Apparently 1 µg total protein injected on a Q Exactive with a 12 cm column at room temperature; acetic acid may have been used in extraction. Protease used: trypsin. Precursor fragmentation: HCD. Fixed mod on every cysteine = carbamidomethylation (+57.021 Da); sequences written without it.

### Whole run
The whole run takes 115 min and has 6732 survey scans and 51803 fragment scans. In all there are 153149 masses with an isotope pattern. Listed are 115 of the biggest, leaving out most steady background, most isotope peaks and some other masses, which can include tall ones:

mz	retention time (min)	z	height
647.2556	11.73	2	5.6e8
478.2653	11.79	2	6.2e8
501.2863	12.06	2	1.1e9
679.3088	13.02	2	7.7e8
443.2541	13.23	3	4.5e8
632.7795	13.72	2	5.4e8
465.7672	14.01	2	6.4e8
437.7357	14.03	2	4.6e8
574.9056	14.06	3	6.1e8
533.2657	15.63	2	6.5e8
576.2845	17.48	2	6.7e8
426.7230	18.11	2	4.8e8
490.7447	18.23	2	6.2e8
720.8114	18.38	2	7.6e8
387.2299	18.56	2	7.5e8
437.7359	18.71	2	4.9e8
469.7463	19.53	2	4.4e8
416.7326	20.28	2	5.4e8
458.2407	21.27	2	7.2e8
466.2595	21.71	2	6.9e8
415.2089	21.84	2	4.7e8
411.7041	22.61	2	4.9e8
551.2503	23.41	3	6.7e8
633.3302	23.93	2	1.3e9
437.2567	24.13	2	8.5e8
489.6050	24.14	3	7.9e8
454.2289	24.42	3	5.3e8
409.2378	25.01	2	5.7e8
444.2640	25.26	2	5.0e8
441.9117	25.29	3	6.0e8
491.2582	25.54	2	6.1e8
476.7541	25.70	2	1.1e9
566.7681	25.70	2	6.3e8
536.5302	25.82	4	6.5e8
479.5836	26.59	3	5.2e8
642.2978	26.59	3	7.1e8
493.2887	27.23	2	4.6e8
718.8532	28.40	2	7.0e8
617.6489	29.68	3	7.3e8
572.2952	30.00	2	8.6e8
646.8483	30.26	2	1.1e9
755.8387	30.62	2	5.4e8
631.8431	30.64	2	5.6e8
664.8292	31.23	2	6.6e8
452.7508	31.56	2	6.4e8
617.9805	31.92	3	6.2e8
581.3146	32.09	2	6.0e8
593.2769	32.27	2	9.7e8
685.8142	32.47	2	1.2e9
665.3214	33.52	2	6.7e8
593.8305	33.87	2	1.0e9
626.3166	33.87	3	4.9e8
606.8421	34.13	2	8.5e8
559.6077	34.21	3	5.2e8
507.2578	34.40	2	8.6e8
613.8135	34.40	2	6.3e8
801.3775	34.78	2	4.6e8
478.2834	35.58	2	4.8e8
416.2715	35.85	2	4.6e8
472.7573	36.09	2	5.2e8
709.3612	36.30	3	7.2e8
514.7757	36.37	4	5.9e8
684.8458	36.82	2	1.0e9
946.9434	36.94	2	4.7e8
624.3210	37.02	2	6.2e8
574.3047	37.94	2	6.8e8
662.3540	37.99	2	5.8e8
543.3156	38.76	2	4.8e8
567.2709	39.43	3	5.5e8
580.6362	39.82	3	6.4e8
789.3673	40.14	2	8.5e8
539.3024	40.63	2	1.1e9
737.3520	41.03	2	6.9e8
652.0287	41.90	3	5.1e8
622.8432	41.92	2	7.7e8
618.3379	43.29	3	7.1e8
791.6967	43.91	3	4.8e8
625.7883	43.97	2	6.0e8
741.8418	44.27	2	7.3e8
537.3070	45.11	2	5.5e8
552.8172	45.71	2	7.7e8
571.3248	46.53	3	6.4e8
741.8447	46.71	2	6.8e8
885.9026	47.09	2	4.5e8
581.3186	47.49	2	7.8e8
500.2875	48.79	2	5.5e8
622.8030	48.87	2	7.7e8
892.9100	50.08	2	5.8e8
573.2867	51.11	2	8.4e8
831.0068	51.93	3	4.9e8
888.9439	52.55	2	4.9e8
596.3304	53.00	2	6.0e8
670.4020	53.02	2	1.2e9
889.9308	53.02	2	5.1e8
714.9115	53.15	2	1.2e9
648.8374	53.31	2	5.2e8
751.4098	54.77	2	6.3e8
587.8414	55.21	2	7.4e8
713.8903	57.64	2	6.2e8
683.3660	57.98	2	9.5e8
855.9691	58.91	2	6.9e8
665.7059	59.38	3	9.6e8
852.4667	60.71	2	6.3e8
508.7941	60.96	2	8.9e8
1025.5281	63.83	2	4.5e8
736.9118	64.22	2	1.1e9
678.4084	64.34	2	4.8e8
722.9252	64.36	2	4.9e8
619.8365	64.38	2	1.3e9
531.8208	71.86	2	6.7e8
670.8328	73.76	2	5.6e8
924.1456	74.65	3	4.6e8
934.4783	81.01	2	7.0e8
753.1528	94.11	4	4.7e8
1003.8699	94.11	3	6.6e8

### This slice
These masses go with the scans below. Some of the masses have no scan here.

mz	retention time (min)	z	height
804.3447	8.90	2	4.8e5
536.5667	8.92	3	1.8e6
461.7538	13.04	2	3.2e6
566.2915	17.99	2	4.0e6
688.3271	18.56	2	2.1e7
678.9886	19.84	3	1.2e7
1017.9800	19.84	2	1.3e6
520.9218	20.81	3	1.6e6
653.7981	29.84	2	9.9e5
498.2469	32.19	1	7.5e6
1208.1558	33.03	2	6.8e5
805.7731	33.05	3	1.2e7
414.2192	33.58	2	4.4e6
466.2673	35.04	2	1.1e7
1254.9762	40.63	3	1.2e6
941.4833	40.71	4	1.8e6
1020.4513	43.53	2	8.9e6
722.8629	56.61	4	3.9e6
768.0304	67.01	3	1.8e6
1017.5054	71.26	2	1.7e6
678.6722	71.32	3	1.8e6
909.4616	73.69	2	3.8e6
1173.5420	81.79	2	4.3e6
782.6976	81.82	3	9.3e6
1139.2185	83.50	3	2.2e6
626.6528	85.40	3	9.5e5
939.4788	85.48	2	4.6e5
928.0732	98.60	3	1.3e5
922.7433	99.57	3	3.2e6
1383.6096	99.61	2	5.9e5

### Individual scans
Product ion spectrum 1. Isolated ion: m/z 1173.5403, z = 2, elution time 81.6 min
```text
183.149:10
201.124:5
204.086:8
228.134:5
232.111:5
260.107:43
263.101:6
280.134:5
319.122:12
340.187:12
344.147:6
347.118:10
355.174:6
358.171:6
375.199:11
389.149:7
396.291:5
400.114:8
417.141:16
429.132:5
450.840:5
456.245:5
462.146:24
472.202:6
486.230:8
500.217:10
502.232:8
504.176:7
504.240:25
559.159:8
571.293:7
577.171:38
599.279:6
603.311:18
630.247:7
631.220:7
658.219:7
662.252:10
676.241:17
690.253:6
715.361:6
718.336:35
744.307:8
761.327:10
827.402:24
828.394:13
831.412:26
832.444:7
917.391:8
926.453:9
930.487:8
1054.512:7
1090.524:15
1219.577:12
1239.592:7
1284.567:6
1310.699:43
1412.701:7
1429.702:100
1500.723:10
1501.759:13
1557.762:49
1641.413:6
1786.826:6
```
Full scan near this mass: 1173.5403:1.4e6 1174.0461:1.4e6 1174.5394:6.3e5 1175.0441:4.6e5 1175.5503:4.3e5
Fragment ions: y3 375.199, y4 504.240, y5 603.311, y6 718.336, y7 831.412, y8 930.487, y9 1090.524, y10 1219.577, y12 1429.702, y12++ 715.361, y13 1500.723, y14 1557.762, b2 260.107, b5 676.241, b8 917.391, y3-NH3 358.171, y4-H2O 486.230, y15-NH3++ 827.402, b5-H2O 658.219, a2 232.111, int CW-CO 319.122, int PLE 340.187, int DDI 344.147, int CW 347.118, int ECV 389.149, int WDD 417.141, int CWD 462.146, int PLEC 500.217, int LECV 502.232, int CWDD 577.171
Peptide: VCWDDIGAPLECVLDVENNK, 0.99

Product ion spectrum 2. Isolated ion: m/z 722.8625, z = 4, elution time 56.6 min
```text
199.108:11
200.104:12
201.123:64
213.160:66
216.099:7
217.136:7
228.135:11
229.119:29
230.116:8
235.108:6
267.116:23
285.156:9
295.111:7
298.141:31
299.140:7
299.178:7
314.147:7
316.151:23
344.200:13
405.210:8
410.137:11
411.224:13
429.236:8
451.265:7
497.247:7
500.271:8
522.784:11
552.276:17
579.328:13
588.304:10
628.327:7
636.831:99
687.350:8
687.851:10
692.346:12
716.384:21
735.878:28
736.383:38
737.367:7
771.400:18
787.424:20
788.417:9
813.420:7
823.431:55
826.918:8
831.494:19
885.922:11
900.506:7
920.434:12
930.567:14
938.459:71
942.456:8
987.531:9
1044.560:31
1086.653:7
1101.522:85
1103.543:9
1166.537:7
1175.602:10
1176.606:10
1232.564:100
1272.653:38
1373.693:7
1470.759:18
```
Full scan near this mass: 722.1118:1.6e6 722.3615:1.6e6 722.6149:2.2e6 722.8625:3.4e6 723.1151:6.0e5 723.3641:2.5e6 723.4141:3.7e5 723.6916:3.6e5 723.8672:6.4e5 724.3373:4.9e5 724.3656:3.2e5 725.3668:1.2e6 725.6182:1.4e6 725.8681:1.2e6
Fragment ions: y3 451.265, y4 579.328, y5 716.384, y6 787.424, y7 900.506, y8 987.531, y9 1044.560, y9++ 522.784, y10 1175.602, y10++ 588.304, y11 1272.653, y11++ 636.831, y12 1373.693, y12++ 687.350, y13 1470.759, y13++ 735.878, y14++ 771.400, b2 229.119, b3 316.151, b4 429.236, b5 500.271, b6 628.327, b8 813.420, y15-NH3++ 826.918, b3-H2O 298.141, b4-H2O 411.224, a2 201.123, int PT 199.108, int AQ 200.104, int TN 216.099, int TQ 230.116, int AQN 314.147, y12++ M+1 687.851, y13++ M+1 736.383, y10 M+1 1176.606
Peptide: DLSLAQNASTNTQAPTPMGSLAHQIYR picked at isotope +3, 0.65; DLSLAQNASTN(deam)TQAPTPMGSLAHQIYR picked at isotope +2, 0.20; DLSLAQN(deam)ASTNTQAPTPMGSLAHQIYR picked at isotope +2, 0.05; DLSLAQNASTNTQ(deam)APTPMGSLAHQIYR picked at isotope +2, 0.05
A deamidated peptide is hard to tell from a heavier isotope of the unmodified one.

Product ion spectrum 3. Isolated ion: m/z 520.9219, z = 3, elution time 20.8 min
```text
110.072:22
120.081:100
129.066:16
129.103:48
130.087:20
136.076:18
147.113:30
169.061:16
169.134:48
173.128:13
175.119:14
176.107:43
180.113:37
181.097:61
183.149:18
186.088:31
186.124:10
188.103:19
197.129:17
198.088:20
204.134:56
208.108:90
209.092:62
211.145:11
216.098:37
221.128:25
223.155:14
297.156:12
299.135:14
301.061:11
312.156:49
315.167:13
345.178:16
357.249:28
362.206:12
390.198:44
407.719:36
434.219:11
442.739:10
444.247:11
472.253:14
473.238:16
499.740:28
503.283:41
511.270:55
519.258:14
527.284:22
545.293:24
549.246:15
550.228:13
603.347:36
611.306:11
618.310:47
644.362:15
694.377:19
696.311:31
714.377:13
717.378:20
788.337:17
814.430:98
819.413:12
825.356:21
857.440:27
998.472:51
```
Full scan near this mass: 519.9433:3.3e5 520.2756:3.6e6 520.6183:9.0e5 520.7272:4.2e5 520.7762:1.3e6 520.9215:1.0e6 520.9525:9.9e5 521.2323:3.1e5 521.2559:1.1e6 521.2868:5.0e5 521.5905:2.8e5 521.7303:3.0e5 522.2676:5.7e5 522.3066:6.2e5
Fragment ions: y1 147.113, y3 390.198, y4 550.228, y6 788.337, y8 998.472, y8++ 499.740, y1-H2O 129.103, y1-NH3 130.087, b8-NH3 857.440, a2 221.128, int NTV-H2O 297.156, int NTV 315.167, imm. H 110.072, imm. F 120.081
Peptide: FTNTVPLTHCNEK, 0.90
Further peaks fit a co-eluting peptide: QPPVDLGEGK, 2+, precursor 520.27. Ions: y2 204.134, y5 503.283, y6 618.310, y7 717.378, y8 814.430

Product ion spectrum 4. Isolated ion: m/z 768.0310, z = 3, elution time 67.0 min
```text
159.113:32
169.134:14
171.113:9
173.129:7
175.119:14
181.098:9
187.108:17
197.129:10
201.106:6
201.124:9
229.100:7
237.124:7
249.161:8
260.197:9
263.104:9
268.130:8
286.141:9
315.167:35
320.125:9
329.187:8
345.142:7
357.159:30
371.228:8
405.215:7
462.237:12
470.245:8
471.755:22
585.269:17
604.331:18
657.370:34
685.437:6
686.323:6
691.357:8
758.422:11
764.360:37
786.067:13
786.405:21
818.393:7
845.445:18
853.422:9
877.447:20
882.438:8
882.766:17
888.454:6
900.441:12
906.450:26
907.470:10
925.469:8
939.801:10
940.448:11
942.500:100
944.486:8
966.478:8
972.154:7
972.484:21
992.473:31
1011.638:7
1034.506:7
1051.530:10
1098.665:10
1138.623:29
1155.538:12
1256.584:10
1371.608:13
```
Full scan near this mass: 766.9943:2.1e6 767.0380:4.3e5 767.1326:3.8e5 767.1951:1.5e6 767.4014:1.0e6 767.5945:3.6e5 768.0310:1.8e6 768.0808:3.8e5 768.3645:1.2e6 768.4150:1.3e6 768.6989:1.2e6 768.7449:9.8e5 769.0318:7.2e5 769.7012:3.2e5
Fragment ions: y2 260.197, y5 604.331, y6 764.360, y7 877.447, y8 992.473, y9 1155.538, y10 1256.584, y11 1371.608, b2 187.108, b3 315.167, b4 462.237, b7 818.393, y3-H2O 371.228, a2 159.113, int SQE 345.142, int PMQ 357.159, int PMQL 470.245, int PMQLD 585.269, int PMQLDT 686.323
Peptide: SVQFPMQLDTYDLCSQELK, 0.99
Further peaks fit a co-eluting peptide: YLFNGQLSAGLPVPSTPQGISR, 3+, precursor 768.08. Ions: y1 175.119, y6 657.370, y7 758.422, y8 845.445, y9 942.500, y11 1138.623

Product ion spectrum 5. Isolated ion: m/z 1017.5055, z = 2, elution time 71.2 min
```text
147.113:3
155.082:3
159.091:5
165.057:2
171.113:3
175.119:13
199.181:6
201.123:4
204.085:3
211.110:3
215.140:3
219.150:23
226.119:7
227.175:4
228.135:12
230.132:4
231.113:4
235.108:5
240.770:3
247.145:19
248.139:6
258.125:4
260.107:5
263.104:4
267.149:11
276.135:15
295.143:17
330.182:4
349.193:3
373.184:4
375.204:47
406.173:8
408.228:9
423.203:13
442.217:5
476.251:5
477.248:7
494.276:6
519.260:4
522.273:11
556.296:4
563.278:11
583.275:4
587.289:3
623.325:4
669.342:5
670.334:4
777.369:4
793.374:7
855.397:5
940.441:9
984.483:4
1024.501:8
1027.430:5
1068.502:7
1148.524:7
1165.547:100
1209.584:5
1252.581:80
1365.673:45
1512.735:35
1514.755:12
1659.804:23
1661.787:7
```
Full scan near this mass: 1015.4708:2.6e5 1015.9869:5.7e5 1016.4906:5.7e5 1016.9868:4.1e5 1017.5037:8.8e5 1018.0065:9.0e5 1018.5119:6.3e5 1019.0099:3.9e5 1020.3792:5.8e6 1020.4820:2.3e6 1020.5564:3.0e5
Fragment ions: y1 175.119, y4 476.251, y5 563.278, y7 793.374, y8 940.441, y9 1068.502, y10 1165.547, y10++ 583.275, y11 1252.581, y12 1365.673, y13 1512.735, y14 1659.804, b2 247.145, b3 375.204, b4 522.273, b5 669.342, y10-NH3 1148.524, a2 219.150, a4 494.276, int LS 201.123, int PQ 226.119, int VQ 228.135, int QF-CO 248.139, int FF-CO 267.149, int QF 276.135, int FF 295.143, int FFL 408.228, int QFF 423.203
Peptide: FVQFFLSPQFTESATER, 0.99

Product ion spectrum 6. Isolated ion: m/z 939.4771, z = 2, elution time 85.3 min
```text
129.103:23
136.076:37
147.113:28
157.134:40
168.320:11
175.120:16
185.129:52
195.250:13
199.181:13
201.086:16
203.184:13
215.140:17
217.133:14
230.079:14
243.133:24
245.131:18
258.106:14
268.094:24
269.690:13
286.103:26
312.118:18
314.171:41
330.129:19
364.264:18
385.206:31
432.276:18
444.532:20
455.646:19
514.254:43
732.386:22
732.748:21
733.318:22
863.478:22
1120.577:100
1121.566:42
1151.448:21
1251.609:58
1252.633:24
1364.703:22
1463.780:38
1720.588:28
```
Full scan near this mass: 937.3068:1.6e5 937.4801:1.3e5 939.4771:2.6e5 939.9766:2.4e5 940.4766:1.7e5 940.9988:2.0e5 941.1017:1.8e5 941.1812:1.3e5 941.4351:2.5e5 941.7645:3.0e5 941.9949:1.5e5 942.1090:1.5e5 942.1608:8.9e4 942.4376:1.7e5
Fragment ions: y1 147.113, y9 1120.577, y10 1251.609, y11 1364.703, b2 185.129, b3 314.171, b4 385.206, b5 514.254, y1-H2O 129.103, a2 157.134, int EAE-H2O 312.118, int EAE 330.129
Peptide: ALEAEIMPFMDELIQK, 0.90

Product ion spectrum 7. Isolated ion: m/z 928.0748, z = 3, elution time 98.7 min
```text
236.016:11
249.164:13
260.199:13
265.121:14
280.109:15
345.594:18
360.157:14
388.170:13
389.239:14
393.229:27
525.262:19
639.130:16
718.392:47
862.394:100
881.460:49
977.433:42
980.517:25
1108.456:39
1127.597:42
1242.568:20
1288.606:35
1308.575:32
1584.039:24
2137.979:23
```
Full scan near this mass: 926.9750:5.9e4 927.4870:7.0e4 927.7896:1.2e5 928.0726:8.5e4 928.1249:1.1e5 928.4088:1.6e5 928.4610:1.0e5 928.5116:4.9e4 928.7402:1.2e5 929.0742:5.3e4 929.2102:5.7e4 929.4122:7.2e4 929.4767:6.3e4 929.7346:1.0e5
Fragment ions: y2 260.199, y3 389.239, y7 862.394, y8 977.433, y9 1108.456, y11 1308.575, a2 265.121, int LMD 360.157
Peptide: EYILM(ox)SIEDGFCSLMDPESCELK, 0.90

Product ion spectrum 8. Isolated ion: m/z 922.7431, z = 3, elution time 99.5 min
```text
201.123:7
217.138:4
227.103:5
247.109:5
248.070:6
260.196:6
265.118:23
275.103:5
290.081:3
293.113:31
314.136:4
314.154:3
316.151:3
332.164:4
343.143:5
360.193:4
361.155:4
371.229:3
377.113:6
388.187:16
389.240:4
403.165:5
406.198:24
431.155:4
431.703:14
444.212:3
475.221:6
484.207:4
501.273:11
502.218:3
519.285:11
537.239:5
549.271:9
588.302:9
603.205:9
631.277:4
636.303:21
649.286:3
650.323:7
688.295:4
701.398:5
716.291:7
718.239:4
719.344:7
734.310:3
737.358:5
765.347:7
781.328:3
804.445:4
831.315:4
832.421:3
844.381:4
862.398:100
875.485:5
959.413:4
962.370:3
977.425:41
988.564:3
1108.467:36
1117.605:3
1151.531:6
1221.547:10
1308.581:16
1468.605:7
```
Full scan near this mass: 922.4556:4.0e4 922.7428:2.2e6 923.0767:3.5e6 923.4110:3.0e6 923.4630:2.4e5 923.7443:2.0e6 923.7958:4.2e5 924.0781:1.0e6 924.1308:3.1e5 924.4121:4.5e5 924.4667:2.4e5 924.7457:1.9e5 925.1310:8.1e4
Against scan 7, the neutral mass is about 16.00 Da lighter. Shared peaks include that scan's y2, y3, y7, y8, y9 and y11.
Fragment ions: y2 260.196, y3 389.240, y4 549.271, y5 636.303, y6 765.347, y7 862.398, y7++ 431.703, y8 977.425, y9 1108.467, y10 1221.547, y11 1308.581, y12 1468.605, b2 293.113, b3 406.198, b4 519.285, b5 650.323, b6 737.358, b10 1151.531, y3-H2O 371.229, y7-H2O 844.381, y8-H2O 959.413, b2-H2O 275.103, b3-H2O 388.187, b4-H2O 501.273, b6-H2O 719.344, b7-H2O 832.421, a2 265.118, int SI 201.123, int PE 227.103, int CS 248.070, int CE 290.081, int PES 314.136, int LMS-H2O 314.154, int LMS 332.164, int CSL-H2O 343.143, int CSL 361.155, int ESC 377.113, int CEL 403.165, int PESCE 603.205, int PESCEL 716.291
Peptide: EYILMSIEDGFCSLMDPESCELK, 0.99

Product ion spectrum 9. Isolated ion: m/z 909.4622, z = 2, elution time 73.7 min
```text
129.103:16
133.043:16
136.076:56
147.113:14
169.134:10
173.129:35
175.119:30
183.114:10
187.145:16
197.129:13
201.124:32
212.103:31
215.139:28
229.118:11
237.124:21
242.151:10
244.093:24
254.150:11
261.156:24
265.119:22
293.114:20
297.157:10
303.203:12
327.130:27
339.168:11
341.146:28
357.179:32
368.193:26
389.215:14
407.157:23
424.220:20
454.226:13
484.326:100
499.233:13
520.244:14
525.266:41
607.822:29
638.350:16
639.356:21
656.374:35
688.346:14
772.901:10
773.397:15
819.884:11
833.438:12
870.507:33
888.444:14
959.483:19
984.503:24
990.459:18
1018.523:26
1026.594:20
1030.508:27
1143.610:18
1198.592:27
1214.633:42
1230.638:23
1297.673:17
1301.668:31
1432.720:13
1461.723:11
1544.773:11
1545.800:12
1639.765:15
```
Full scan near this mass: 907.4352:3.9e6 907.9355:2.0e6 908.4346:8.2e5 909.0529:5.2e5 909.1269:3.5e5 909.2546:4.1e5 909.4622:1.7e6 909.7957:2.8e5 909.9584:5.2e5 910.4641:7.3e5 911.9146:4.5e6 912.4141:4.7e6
Fragment ions: y1 147.113, y2 261.156, y3 424.220, y4 525.266, y5 638.350, y7 888.444, y8 959.483, y9 1030.508, y10 1143.610, y11 1230.638, y12 1301.668, y13 1432.720, b2 201.124, y1-H2O 129.103, b2-H2O 183.114, b4-H2O 297.157, b5-H2O 368.193, b6-H2O 499.233, a2 173.129, imm. Y 136.076
Peptide: SLGGAMASLAASYITYNK, 0.99

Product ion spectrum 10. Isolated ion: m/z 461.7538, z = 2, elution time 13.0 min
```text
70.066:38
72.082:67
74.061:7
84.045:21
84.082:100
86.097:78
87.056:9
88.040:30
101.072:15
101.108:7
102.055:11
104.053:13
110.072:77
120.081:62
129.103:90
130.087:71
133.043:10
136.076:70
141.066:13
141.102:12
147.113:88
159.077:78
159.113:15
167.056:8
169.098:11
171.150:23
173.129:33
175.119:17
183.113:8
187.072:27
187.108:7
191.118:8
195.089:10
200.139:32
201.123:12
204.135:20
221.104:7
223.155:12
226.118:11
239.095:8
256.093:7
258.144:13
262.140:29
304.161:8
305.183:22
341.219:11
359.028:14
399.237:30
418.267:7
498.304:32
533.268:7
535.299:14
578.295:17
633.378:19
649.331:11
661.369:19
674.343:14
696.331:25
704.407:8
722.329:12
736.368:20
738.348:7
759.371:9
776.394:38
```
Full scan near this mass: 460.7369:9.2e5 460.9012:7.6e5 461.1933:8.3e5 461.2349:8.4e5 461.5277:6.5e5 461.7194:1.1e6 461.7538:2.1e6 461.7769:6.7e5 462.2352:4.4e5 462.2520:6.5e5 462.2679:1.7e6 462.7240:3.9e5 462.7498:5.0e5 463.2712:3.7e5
Fragment ions: y1 147.113, y2 262.140, b3 399.237, b4 498.304, b5 661.369, b6 776.394, y1-H2O 129.103, y1-NH3 130.087, b6-NH3 759.371, imm. V 72.082, imm. E-H2O 84.045, imm. K-NH3 84.082, imm. L/I 86.097, imm. D 88.040, imm. K 101.108, imm. E 102.055, imm. Y 136.076
Peptide: RLEVYDK, 0.95

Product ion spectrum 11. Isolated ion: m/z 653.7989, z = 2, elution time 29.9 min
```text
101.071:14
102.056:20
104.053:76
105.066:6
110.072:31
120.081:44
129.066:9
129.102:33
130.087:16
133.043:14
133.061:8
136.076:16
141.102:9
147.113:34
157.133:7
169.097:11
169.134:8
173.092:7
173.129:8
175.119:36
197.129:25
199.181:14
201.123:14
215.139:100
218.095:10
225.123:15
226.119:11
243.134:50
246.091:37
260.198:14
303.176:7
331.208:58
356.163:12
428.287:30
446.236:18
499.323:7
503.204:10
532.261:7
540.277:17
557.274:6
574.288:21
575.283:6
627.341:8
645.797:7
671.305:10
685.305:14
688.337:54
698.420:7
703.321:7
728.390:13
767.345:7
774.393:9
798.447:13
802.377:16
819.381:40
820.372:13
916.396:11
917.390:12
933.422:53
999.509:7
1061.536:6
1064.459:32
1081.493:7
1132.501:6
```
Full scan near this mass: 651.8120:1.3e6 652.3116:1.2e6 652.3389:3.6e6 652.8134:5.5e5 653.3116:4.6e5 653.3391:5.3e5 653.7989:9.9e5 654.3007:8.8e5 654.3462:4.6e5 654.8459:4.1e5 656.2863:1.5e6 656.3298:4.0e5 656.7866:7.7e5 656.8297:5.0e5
Fragment ions: y1 175.119, y3 331.208, y4 446.236, y6 688.337, y7 819.381, y8 933.422, y9 1064.459, b2 243.134, y5-NH3 557.274, y6-NH3 671.305, y8-NH3 916.396, b2-H2O 225.123, b3-H2O 356.163, a1 102.056, a2 215.139, int MN-CO 218.095, int MN 246.091, imm. Q 101.071, imm. M 104.053
Peptide: ELMNMNQDGVR, 0.99

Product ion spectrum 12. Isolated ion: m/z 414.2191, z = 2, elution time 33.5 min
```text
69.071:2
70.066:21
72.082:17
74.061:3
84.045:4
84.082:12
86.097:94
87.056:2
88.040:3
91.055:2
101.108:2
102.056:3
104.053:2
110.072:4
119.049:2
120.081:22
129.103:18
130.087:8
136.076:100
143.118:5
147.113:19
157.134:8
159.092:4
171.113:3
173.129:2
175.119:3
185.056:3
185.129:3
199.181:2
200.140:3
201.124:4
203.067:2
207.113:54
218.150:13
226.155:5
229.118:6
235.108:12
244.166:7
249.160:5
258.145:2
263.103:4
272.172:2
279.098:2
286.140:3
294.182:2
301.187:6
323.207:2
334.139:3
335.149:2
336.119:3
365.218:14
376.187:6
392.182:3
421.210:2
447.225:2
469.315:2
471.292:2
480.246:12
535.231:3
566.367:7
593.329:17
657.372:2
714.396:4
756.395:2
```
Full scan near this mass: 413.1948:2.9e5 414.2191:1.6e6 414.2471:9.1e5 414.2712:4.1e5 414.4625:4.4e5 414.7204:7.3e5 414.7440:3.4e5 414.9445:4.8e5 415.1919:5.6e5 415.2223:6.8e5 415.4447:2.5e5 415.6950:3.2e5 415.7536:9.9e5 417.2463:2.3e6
Fragment ions: y1 147.113, y2 218.150, y3 365.218, y4 480.246, y5 593.329, y6 756.395, b2 235.108, y1-H2O 129.103, y1-NH3 130.087, y2-H2O 200.140, y2-NH3 201.124, a2 207.113, int ID 229.118, int DF 263.103, int DFA 334.139, int IDF 376.187, int YID 392.182, int IDFA 447.225, imm. K-NH3 84.082, imm. L/I 86.097, imm. D 88.040, imm. K 101.108, imm. F 120.081, imm. Y 136.076
Peptide: AYIDFAK, 0.99

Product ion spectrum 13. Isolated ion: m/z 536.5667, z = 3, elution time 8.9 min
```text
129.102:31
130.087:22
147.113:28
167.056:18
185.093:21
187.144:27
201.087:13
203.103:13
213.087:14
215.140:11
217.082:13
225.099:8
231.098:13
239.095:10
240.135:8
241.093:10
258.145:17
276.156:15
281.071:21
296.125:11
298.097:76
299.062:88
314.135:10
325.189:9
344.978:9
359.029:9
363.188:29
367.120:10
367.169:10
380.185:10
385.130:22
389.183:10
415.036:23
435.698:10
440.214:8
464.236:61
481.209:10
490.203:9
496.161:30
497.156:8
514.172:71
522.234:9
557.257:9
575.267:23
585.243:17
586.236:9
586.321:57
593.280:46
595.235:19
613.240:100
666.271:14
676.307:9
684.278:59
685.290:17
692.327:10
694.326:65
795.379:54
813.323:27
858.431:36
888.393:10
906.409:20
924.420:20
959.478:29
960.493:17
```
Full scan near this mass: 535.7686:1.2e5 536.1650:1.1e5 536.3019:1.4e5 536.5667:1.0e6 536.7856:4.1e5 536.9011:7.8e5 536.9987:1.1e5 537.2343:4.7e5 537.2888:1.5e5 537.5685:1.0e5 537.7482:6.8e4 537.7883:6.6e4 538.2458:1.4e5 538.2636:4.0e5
Fragment ions: y1 147.113, y2 276.156, y3 363.188, y4 464.236, y5 593.280, y6 694.326, y7 795.379, y8 924.420, b2 298.097, b3 385.130, b4 514.172, b5 613.240, b6 684.278, b7 813.323, y1-H2O 129.102, y1-NH3 130.087, y2-H2O 258.145, y5-H2O 575.267, y7-H2O++ 389.183, y8-H2O 906.409, b3-H2O 367.120, b4-H2O 496.161, b5-H2O 595.235, b6-H2O 666.271, a5 585.243, int TT-H2O 185.093, int AE 201.087, int TT 203.103, int ET-H2O 213.087, int SE 217.082, int HS 225.099, int ET 231.098
Peptide: CHSEVAETTETSEK, 0.99

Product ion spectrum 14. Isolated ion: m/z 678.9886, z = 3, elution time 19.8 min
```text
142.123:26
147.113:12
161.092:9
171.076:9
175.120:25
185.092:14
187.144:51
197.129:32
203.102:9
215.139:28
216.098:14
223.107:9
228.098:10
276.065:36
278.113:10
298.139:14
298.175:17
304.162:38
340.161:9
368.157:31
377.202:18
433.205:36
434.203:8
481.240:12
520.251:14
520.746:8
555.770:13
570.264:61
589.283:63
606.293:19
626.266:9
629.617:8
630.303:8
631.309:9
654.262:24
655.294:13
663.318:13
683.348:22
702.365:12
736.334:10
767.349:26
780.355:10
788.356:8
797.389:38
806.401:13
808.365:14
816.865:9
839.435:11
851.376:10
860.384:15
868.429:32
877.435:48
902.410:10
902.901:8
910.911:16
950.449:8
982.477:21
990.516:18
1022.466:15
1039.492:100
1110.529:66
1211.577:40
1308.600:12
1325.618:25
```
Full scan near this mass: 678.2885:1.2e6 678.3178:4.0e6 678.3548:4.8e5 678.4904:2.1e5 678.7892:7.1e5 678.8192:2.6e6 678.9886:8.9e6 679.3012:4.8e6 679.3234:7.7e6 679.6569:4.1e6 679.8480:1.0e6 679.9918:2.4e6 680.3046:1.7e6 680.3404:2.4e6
Fragment ions: y1 175.120, y2 304.162, y3 433.205, y4 570.264, y5 683.348, y6 797.389, y7 868.429, y8 982.477, y9 1039.492, y9++ 520.251, y10 1110.529, y10++ 555.770, y11 1211.577, y11++ 606.293, y12 1325.618, y12++ 663.318, y14++ 788.356, y15++ 816.865, y16++ 860.384, y17++ 910.911, b2 215.139, y9-NH3 1022.466, y12-NH3 1308.600, y13-NH3++ 736.334, y15-NH3++ 808.365, y16-H2O++ 851.376, b2-H2O 197.129, b3-H2O 298.175, a2 187.144, int TT-H2O 185.092, int TT 203.102, int NT 216.098, int YN 278.113
Peptide: ITTSGSYNTAGNANLHEER, 0.99

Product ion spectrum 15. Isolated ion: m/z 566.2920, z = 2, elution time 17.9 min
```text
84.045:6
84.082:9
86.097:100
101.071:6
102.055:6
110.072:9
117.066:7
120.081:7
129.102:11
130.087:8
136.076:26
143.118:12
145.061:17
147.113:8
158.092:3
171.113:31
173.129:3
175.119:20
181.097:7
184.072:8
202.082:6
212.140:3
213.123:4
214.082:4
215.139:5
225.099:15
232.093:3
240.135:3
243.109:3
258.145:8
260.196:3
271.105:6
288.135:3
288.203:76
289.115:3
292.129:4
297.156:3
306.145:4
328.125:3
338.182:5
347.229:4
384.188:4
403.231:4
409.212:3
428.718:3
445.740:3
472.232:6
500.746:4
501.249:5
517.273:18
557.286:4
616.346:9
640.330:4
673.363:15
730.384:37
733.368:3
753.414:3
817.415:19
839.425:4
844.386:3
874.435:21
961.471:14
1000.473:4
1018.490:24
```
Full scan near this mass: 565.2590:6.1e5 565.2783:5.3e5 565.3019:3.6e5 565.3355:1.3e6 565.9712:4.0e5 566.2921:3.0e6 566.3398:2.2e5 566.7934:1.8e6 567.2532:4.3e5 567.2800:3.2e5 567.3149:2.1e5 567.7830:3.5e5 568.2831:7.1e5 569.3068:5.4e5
Fragment ions: y1 175.119, y2 288.203, y3 403.231, y4 517.273, y5 616.346, y6 673.363, y7 730.384, y8 817.415, y8++ 409.212, y9 874.435, y10 961.471, y11 1018.490, b2 171.113, b3 258.145, b10 844.386, y1-NH3 158.092, y9-H2O++ 428.718, y10-H2O++ 472.232, y11-H2O 1000.473, y11-H2O++ 500.746, b3-H2O 240.135, b4-H2O 297.156, b5-H2O 384.188, a2 143.118, precursor-H2O++ 557.286, int GS-CO 117.066, int GS 145.061, int GSG-H2O 184.072, int GSG 202.082, int SGS-H2O 214.082, int SGS 232.093, int GSGS 289.115, imm. L/I 86.097, y11-H2O++ M+1 501.249
Peptide: LGSGSGGVNDIR, 0.99

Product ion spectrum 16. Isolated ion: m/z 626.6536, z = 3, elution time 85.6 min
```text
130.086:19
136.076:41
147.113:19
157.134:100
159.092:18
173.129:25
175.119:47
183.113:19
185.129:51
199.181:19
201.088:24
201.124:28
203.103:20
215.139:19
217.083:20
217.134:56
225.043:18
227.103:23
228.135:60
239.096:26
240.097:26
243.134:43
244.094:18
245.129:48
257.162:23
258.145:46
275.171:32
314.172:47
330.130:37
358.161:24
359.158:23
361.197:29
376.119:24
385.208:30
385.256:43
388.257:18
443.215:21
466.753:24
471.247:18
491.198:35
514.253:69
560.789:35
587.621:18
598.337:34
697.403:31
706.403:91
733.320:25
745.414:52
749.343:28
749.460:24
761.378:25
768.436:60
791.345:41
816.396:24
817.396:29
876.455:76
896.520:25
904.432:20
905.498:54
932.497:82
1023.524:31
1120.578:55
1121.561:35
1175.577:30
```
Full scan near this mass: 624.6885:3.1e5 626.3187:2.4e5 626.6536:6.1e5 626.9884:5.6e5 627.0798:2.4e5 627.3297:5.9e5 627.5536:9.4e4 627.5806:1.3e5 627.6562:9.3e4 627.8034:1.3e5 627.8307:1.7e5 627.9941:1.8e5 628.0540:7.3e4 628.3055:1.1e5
Same neutral mass as scan 6, in a different charge state and at about the same time. Shared peaks include that scan's b2, b3, b4, b5, y1 and y9.
Fragment ions: y1 147.113, y2 275.171, y3 388.257, y6 745.414, y7 876.455, y8 1023.524, y9 1120.578, y9++ 560.789, b2 185.129, b3 314.172, b4 385.208, b5 514.253, y1-NH3 130.086, y2-H2O 257.162, y2-NH3 258.145, a2 157.134, int EAE 330.130, int DEL 358.161, int MDE 376.119, int LEAE 443.215, int DELI 471.247, int PFMD 491.198, int PFMDEL 733.320
Peptide: ALEAEIMPFMDELIQK, 0.99
Further peaks fit a co-eluting peptide: TEQVMMALLSLINEPEPSHPIR, 4+, precursor 627.08. Ions: y1 175.119, b3 359.158, y3 385.256, y6 706.403, b7 791.345, b8 904.432, y8 932.497, y10 1175.577

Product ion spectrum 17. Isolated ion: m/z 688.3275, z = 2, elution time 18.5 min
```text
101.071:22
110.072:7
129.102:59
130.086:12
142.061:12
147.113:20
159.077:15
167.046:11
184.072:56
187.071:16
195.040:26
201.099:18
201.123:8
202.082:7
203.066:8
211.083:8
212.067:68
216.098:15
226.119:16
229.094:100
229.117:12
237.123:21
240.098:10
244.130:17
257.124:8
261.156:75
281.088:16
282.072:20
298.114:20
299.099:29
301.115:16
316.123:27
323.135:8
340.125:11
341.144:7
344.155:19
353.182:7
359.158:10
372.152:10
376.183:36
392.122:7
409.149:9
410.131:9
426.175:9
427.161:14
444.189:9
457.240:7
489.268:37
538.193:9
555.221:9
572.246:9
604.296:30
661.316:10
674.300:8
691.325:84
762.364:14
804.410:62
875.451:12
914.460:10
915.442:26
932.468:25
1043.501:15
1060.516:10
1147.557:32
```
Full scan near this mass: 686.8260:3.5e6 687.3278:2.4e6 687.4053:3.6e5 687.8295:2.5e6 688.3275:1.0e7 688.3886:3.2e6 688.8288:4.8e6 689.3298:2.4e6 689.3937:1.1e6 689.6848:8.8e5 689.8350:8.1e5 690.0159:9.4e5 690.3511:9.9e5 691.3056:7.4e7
Fragment ions: y1 147.113, y2 261.156, y3 376.183, y4 489.268, y5 604.296, y6 691.325, y7 804.410, y8 932.468, y10 1147.557, b2 229.094, b3 316.123, b4 444.189, b5 572.246, y1-H2O 129.102, y1-NH3 130.086, y2-NH3 244.130, y3-NH3 359.158, y6-NH3 674.300, y8-H2O 914.460, y8-NH3 915.442, y9-NH3 1043.501, b2-H2O 211.083, b2-NH3 212.067, b3-H2O 298.114, b3-NH3 299.099, b4-H2O 426.175, b4-NH3 427.161, b5-NH3 555.221, a2 201.099, int NS-H2O 184.072, int LS 201.123, int NS 202.082, int SD 203.066, int SQ 216.098, int DL 229.117, int QQ 257.124, int SQQ 344.155, int SQQL 457.240, imm. Q 101.071
Peptide: NNSQQLSDLDNK, 0.99

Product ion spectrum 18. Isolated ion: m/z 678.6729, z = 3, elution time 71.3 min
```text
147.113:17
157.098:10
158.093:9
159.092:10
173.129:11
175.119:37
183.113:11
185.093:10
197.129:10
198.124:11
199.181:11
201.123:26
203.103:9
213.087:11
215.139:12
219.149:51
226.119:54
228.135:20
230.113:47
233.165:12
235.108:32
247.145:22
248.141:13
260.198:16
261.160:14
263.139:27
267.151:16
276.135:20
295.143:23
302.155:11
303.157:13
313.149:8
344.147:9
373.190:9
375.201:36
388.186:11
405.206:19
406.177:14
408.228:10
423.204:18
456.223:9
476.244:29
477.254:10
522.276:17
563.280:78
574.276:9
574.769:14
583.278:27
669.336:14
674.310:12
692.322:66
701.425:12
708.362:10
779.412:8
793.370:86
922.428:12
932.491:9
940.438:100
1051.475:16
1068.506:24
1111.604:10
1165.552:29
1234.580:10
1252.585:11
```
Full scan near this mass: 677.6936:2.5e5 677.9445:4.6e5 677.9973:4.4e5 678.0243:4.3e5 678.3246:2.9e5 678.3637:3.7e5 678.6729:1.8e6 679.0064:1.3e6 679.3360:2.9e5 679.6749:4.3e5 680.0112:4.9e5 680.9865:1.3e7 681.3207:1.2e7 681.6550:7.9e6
The same neutral mass as scan 5, in a different charge state and at about the same time. Recurring here: scan 5's y4, y5, y7, y8, y9, y10, y10++ and y11.
Fragment ions: y1 175.119, y3 405.206, y4 476.244, y5 563.280, y6 692.322, y7 793.370, y8 940.438, y9 1068.506, y10 1165.552, y10++ 583.278, y11 1252.585, b2 247.145, b3 375.201, b4 522.276, b5 669.336, y1-NH3 158.093, y3-NH3 388.186, y4-NH3++ 230.113, y6-H2O 674.310, y8-H2O 922.428, y9-NH3 1051.475, y10-H2O++ 574.276, y10-NH3++ 574.769, y11-H2O 1234.580, a2 219.149, int SP-CO 157.098, int LS-CO 173.129, int LS-H2O 183.113, int SP 185.093, int PQ-CO 198.124, int LS 201.123, int PQ 226.119, int VQ 228.135, int FL-CO 233.165, int QF-CO 248.141, int FL 261.160, int FF-CO 267.151, int QF 276.135, int FF 295.143, int SPQ 313.149, int PQF 373.190, int FFL 408.228, int QFF 423.204
Peptide: FVQFFLSPQFTESATER, 0.99

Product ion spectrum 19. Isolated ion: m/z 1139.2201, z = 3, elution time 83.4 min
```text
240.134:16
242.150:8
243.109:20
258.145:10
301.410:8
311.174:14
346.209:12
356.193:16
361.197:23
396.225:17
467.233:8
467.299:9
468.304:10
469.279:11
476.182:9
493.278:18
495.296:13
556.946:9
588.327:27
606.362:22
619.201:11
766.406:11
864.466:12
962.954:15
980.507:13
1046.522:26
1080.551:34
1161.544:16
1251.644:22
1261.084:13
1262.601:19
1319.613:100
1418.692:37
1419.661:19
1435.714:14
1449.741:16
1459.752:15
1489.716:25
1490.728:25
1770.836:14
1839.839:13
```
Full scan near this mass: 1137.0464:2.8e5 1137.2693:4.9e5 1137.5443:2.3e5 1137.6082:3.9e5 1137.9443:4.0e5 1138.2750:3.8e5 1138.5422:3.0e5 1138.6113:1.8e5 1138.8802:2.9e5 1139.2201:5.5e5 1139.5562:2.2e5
Fragment ions: y2 361.197, y4 588.327, y8 1046.522, y9 1161.544, y10 1262.601, y11 1319.613, y12 1418.692, y13 1489.716, b9 1080.551, b16++ 962.954, int VGT-H2O 240.134, int QL 242.150, int VGT 258.145, int QIN 356.193, int QINL 469.279, y13 M+1 1490.728
Peptide: TLVTDLHWNPFDDEQLAVGTDCGQINLWR picked at isotope +2, 0.90

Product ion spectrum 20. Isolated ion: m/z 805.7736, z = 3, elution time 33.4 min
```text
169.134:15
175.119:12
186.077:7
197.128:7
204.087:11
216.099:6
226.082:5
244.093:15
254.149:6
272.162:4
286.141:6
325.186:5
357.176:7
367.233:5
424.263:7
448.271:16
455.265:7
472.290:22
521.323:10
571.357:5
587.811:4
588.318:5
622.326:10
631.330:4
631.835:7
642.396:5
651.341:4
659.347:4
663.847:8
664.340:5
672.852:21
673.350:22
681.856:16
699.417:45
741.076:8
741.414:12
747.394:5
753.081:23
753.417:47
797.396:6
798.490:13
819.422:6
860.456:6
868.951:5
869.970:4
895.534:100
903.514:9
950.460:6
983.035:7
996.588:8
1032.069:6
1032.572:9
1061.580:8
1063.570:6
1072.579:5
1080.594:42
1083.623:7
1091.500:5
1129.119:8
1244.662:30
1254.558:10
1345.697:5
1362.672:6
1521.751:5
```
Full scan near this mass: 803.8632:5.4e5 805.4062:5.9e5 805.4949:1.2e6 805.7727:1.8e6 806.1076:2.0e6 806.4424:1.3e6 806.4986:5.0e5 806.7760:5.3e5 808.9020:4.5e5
Fragment ions: y1 175.119, y4 472.290, y5 571.357, y6 642.396, y7 699.417, y8 798.490, y9 895.534, y9++ 448.271, y10 996.588, y11 1083.623, y21++ 1032.069, y22++ 1080.594, y23++ 1129.119, y23+++ 753.081, b11 1061.580, y4-NH3 455.265, y18-NH3++ 860.456, int PV-CO 169.134, int PV 197.128, int PVG 254.149, int PST 286.141, int PVGA 325.186, int AVPV 367.233, int PPVAR 521.323, y23+++ M+1 753.417, y21++ M+1 1032.572
Peptide: SAPPVARPPSTPSSSTPVGAVPVTR, 0.99

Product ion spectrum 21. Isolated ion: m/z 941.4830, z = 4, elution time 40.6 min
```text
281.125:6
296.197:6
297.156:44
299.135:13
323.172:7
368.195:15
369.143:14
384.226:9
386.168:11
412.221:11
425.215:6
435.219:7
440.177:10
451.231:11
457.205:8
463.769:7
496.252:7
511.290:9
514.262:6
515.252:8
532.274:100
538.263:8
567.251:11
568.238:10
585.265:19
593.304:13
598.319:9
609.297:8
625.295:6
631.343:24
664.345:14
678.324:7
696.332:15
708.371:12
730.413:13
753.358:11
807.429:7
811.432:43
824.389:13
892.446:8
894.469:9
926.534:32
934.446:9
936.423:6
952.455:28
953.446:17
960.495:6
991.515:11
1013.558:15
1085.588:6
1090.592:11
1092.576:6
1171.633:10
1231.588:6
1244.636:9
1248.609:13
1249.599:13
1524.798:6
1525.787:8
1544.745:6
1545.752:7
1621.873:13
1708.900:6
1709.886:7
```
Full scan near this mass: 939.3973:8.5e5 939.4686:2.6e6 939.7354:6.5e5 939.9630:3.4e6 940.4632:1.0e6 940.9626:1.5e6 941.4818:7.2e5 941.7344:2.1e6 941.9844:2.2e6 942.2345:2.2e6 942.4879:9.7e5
Fragment ions: y4 435.219, y5 532.274, y6 631.343, y7 730.413, y9 926.534, y9++ 463.769, y10 1013.558, y12 1171.633, y15 1524.798, y16 1621.873, y16++ 811.432, y17 1708.900, b3 386.168, b4 457.205, b5 585.265, b7 753.358, b8 824.389, b9 952.455, b12 1248.609, b15 1544.745, y5-H2O 514.262, y5-NH3 515.252, b3-NH3 369.143, b4-NH3 440.177, b5-H2O 567.251, b5-NH3 568.238, b9-H2O 934.446, b12-NH3 1231.588, int PSN-H2O 281.125, int PVV 296.197, int AQP 297.156, int PSN 299.135, int PPQ 323.172, int AQPA 368.195, int PSNI 412.221, int QAQP 425.215, int PPQQ 451.231, int PSNIV 511.290, int PPQQS 538.263, int PAQPAQ 593.304, int PSNIVS 598.319, int PPQQSA 609.297, b15 M+1 1545.752
Peptide: QEQAQPAAQPAQPAQPSNIVSPPQQSASPVVVPSNSK, 0.99

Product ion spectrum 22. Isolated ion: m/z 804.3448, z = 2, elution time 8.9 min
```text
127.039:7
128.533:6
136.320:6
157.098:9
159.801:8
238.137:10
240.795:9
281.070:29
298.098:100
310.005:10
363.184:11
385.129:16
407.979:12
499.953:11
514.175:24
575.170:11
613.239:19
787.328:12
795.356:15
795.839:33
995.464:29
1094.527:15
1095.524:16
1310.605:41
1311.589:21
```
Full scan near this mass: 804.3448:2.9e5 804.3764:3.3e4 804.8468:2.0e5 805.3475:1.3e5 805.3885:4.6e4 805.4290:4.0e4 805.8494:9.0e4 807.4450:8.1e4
The same neutral mass as scan 13, at another charge and at about the same time. Recurring here: that scan's b2, b3, b4, b5 and y3.
Fragment ions: y3 363.184, y9 995.464, y10 1094.527, y12 1310.605, b2 298.098, b3 385.129, b4 514.175, b5 613.239, precursor-H2O++ 795.356, precursor-NH3++ 795.839, y10 M+1 1095.524
Peptide: CHSEVAETTETSEK, 0.90

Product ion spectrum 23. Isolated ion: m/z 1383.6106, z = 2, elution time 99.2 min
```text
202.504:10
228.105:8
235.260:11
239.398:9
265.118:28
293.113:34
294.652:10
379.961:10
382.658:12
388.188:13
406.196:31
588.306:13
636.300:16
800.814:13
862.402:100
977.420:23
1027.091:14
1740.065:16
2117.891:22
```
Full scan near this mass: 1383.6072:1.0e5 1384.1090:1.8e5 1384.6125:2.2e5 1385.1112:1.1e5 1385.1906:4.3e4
The same neutral mass as scan 8, at another charge and at about the same time. Recurring here: scan 8's b2, b3, y5, y7 and y8.
Fragment ions: y5 636.300, y7 862.402, y8 977.420, b2 293.113, b3 406.196, b3-H2O 388.188, a2 265.118
Peptide: EYILMSIEDGFCSLMDPESCELK, 0.60

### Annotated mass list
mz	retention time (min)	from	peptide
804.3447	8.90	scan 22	CHSEVAETTETSEK
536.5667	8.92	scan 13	CHSEVAETTETSEK
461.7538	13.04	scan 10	RLEVYDK
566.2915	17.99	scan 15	LGSGSGGVNDIR
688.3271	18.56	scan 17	NNSQQLSDLDNK
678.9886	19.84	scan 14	ITTSGSYNTAGNANLHEER
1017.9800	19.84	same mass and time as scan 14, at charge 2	ITTSGSYNTAGNANLHEER
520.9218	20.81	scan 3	FTNTVPLTHCNEK
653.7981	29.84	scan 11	ELMNMNQDGVR
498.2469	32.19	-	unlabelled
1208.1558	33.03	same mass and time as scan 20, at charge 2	SAPPVARPPSTPSSSTPVGAVPVTR
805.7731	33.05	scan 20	SAPPVARPPSTPSSSTPVGAVPVTR
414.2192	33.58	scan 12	AYIDFAK
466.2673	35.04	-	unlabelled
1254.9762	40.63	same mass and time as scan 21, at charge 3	QEQAQPAAQPAQPAQPSNIVSPPQQSASPVVVPSNSK
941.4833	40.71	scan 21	QEQAQPAAQPAQPAQPSNIVSPPQQSASPVVVPSNSK
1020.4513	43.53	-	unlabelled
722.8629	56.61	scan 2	DLSLAQNASTNTQAPTPMGSLAHQIYR picked at isotope +3 (uncertain)
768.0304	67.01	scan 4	SVQFPMQLDTYDLCSQELK
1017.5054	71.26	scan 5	FVQFFLSPQFTESATER
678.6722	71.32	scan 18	FVQFFLSPQFTESATER
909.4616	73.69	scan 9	SLGGAMASLAASYITYNK
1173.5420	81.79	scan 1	VCWDDIGAPLECVLDVENNK
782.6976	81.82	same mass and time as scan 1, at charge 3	VCWDDIGAPLECVLDVENNK
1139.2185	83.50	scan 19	TLVTDLHWNPFDDEQLAVGTDCGQINLWR picked at isotope +2
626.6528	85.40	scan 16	ALEAEIMPFMDELIQK
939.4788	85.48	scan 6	ALEAEIMPFMDELIQK
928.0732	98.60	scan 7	EYILM(ox)SIEDGFCSLMDPESCELK
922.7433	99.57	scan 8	EYILMSIEDGFCSLMDPESCELK
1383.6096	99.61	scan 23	EYILMSIEDGFCSLMDPESCELK (uncertain)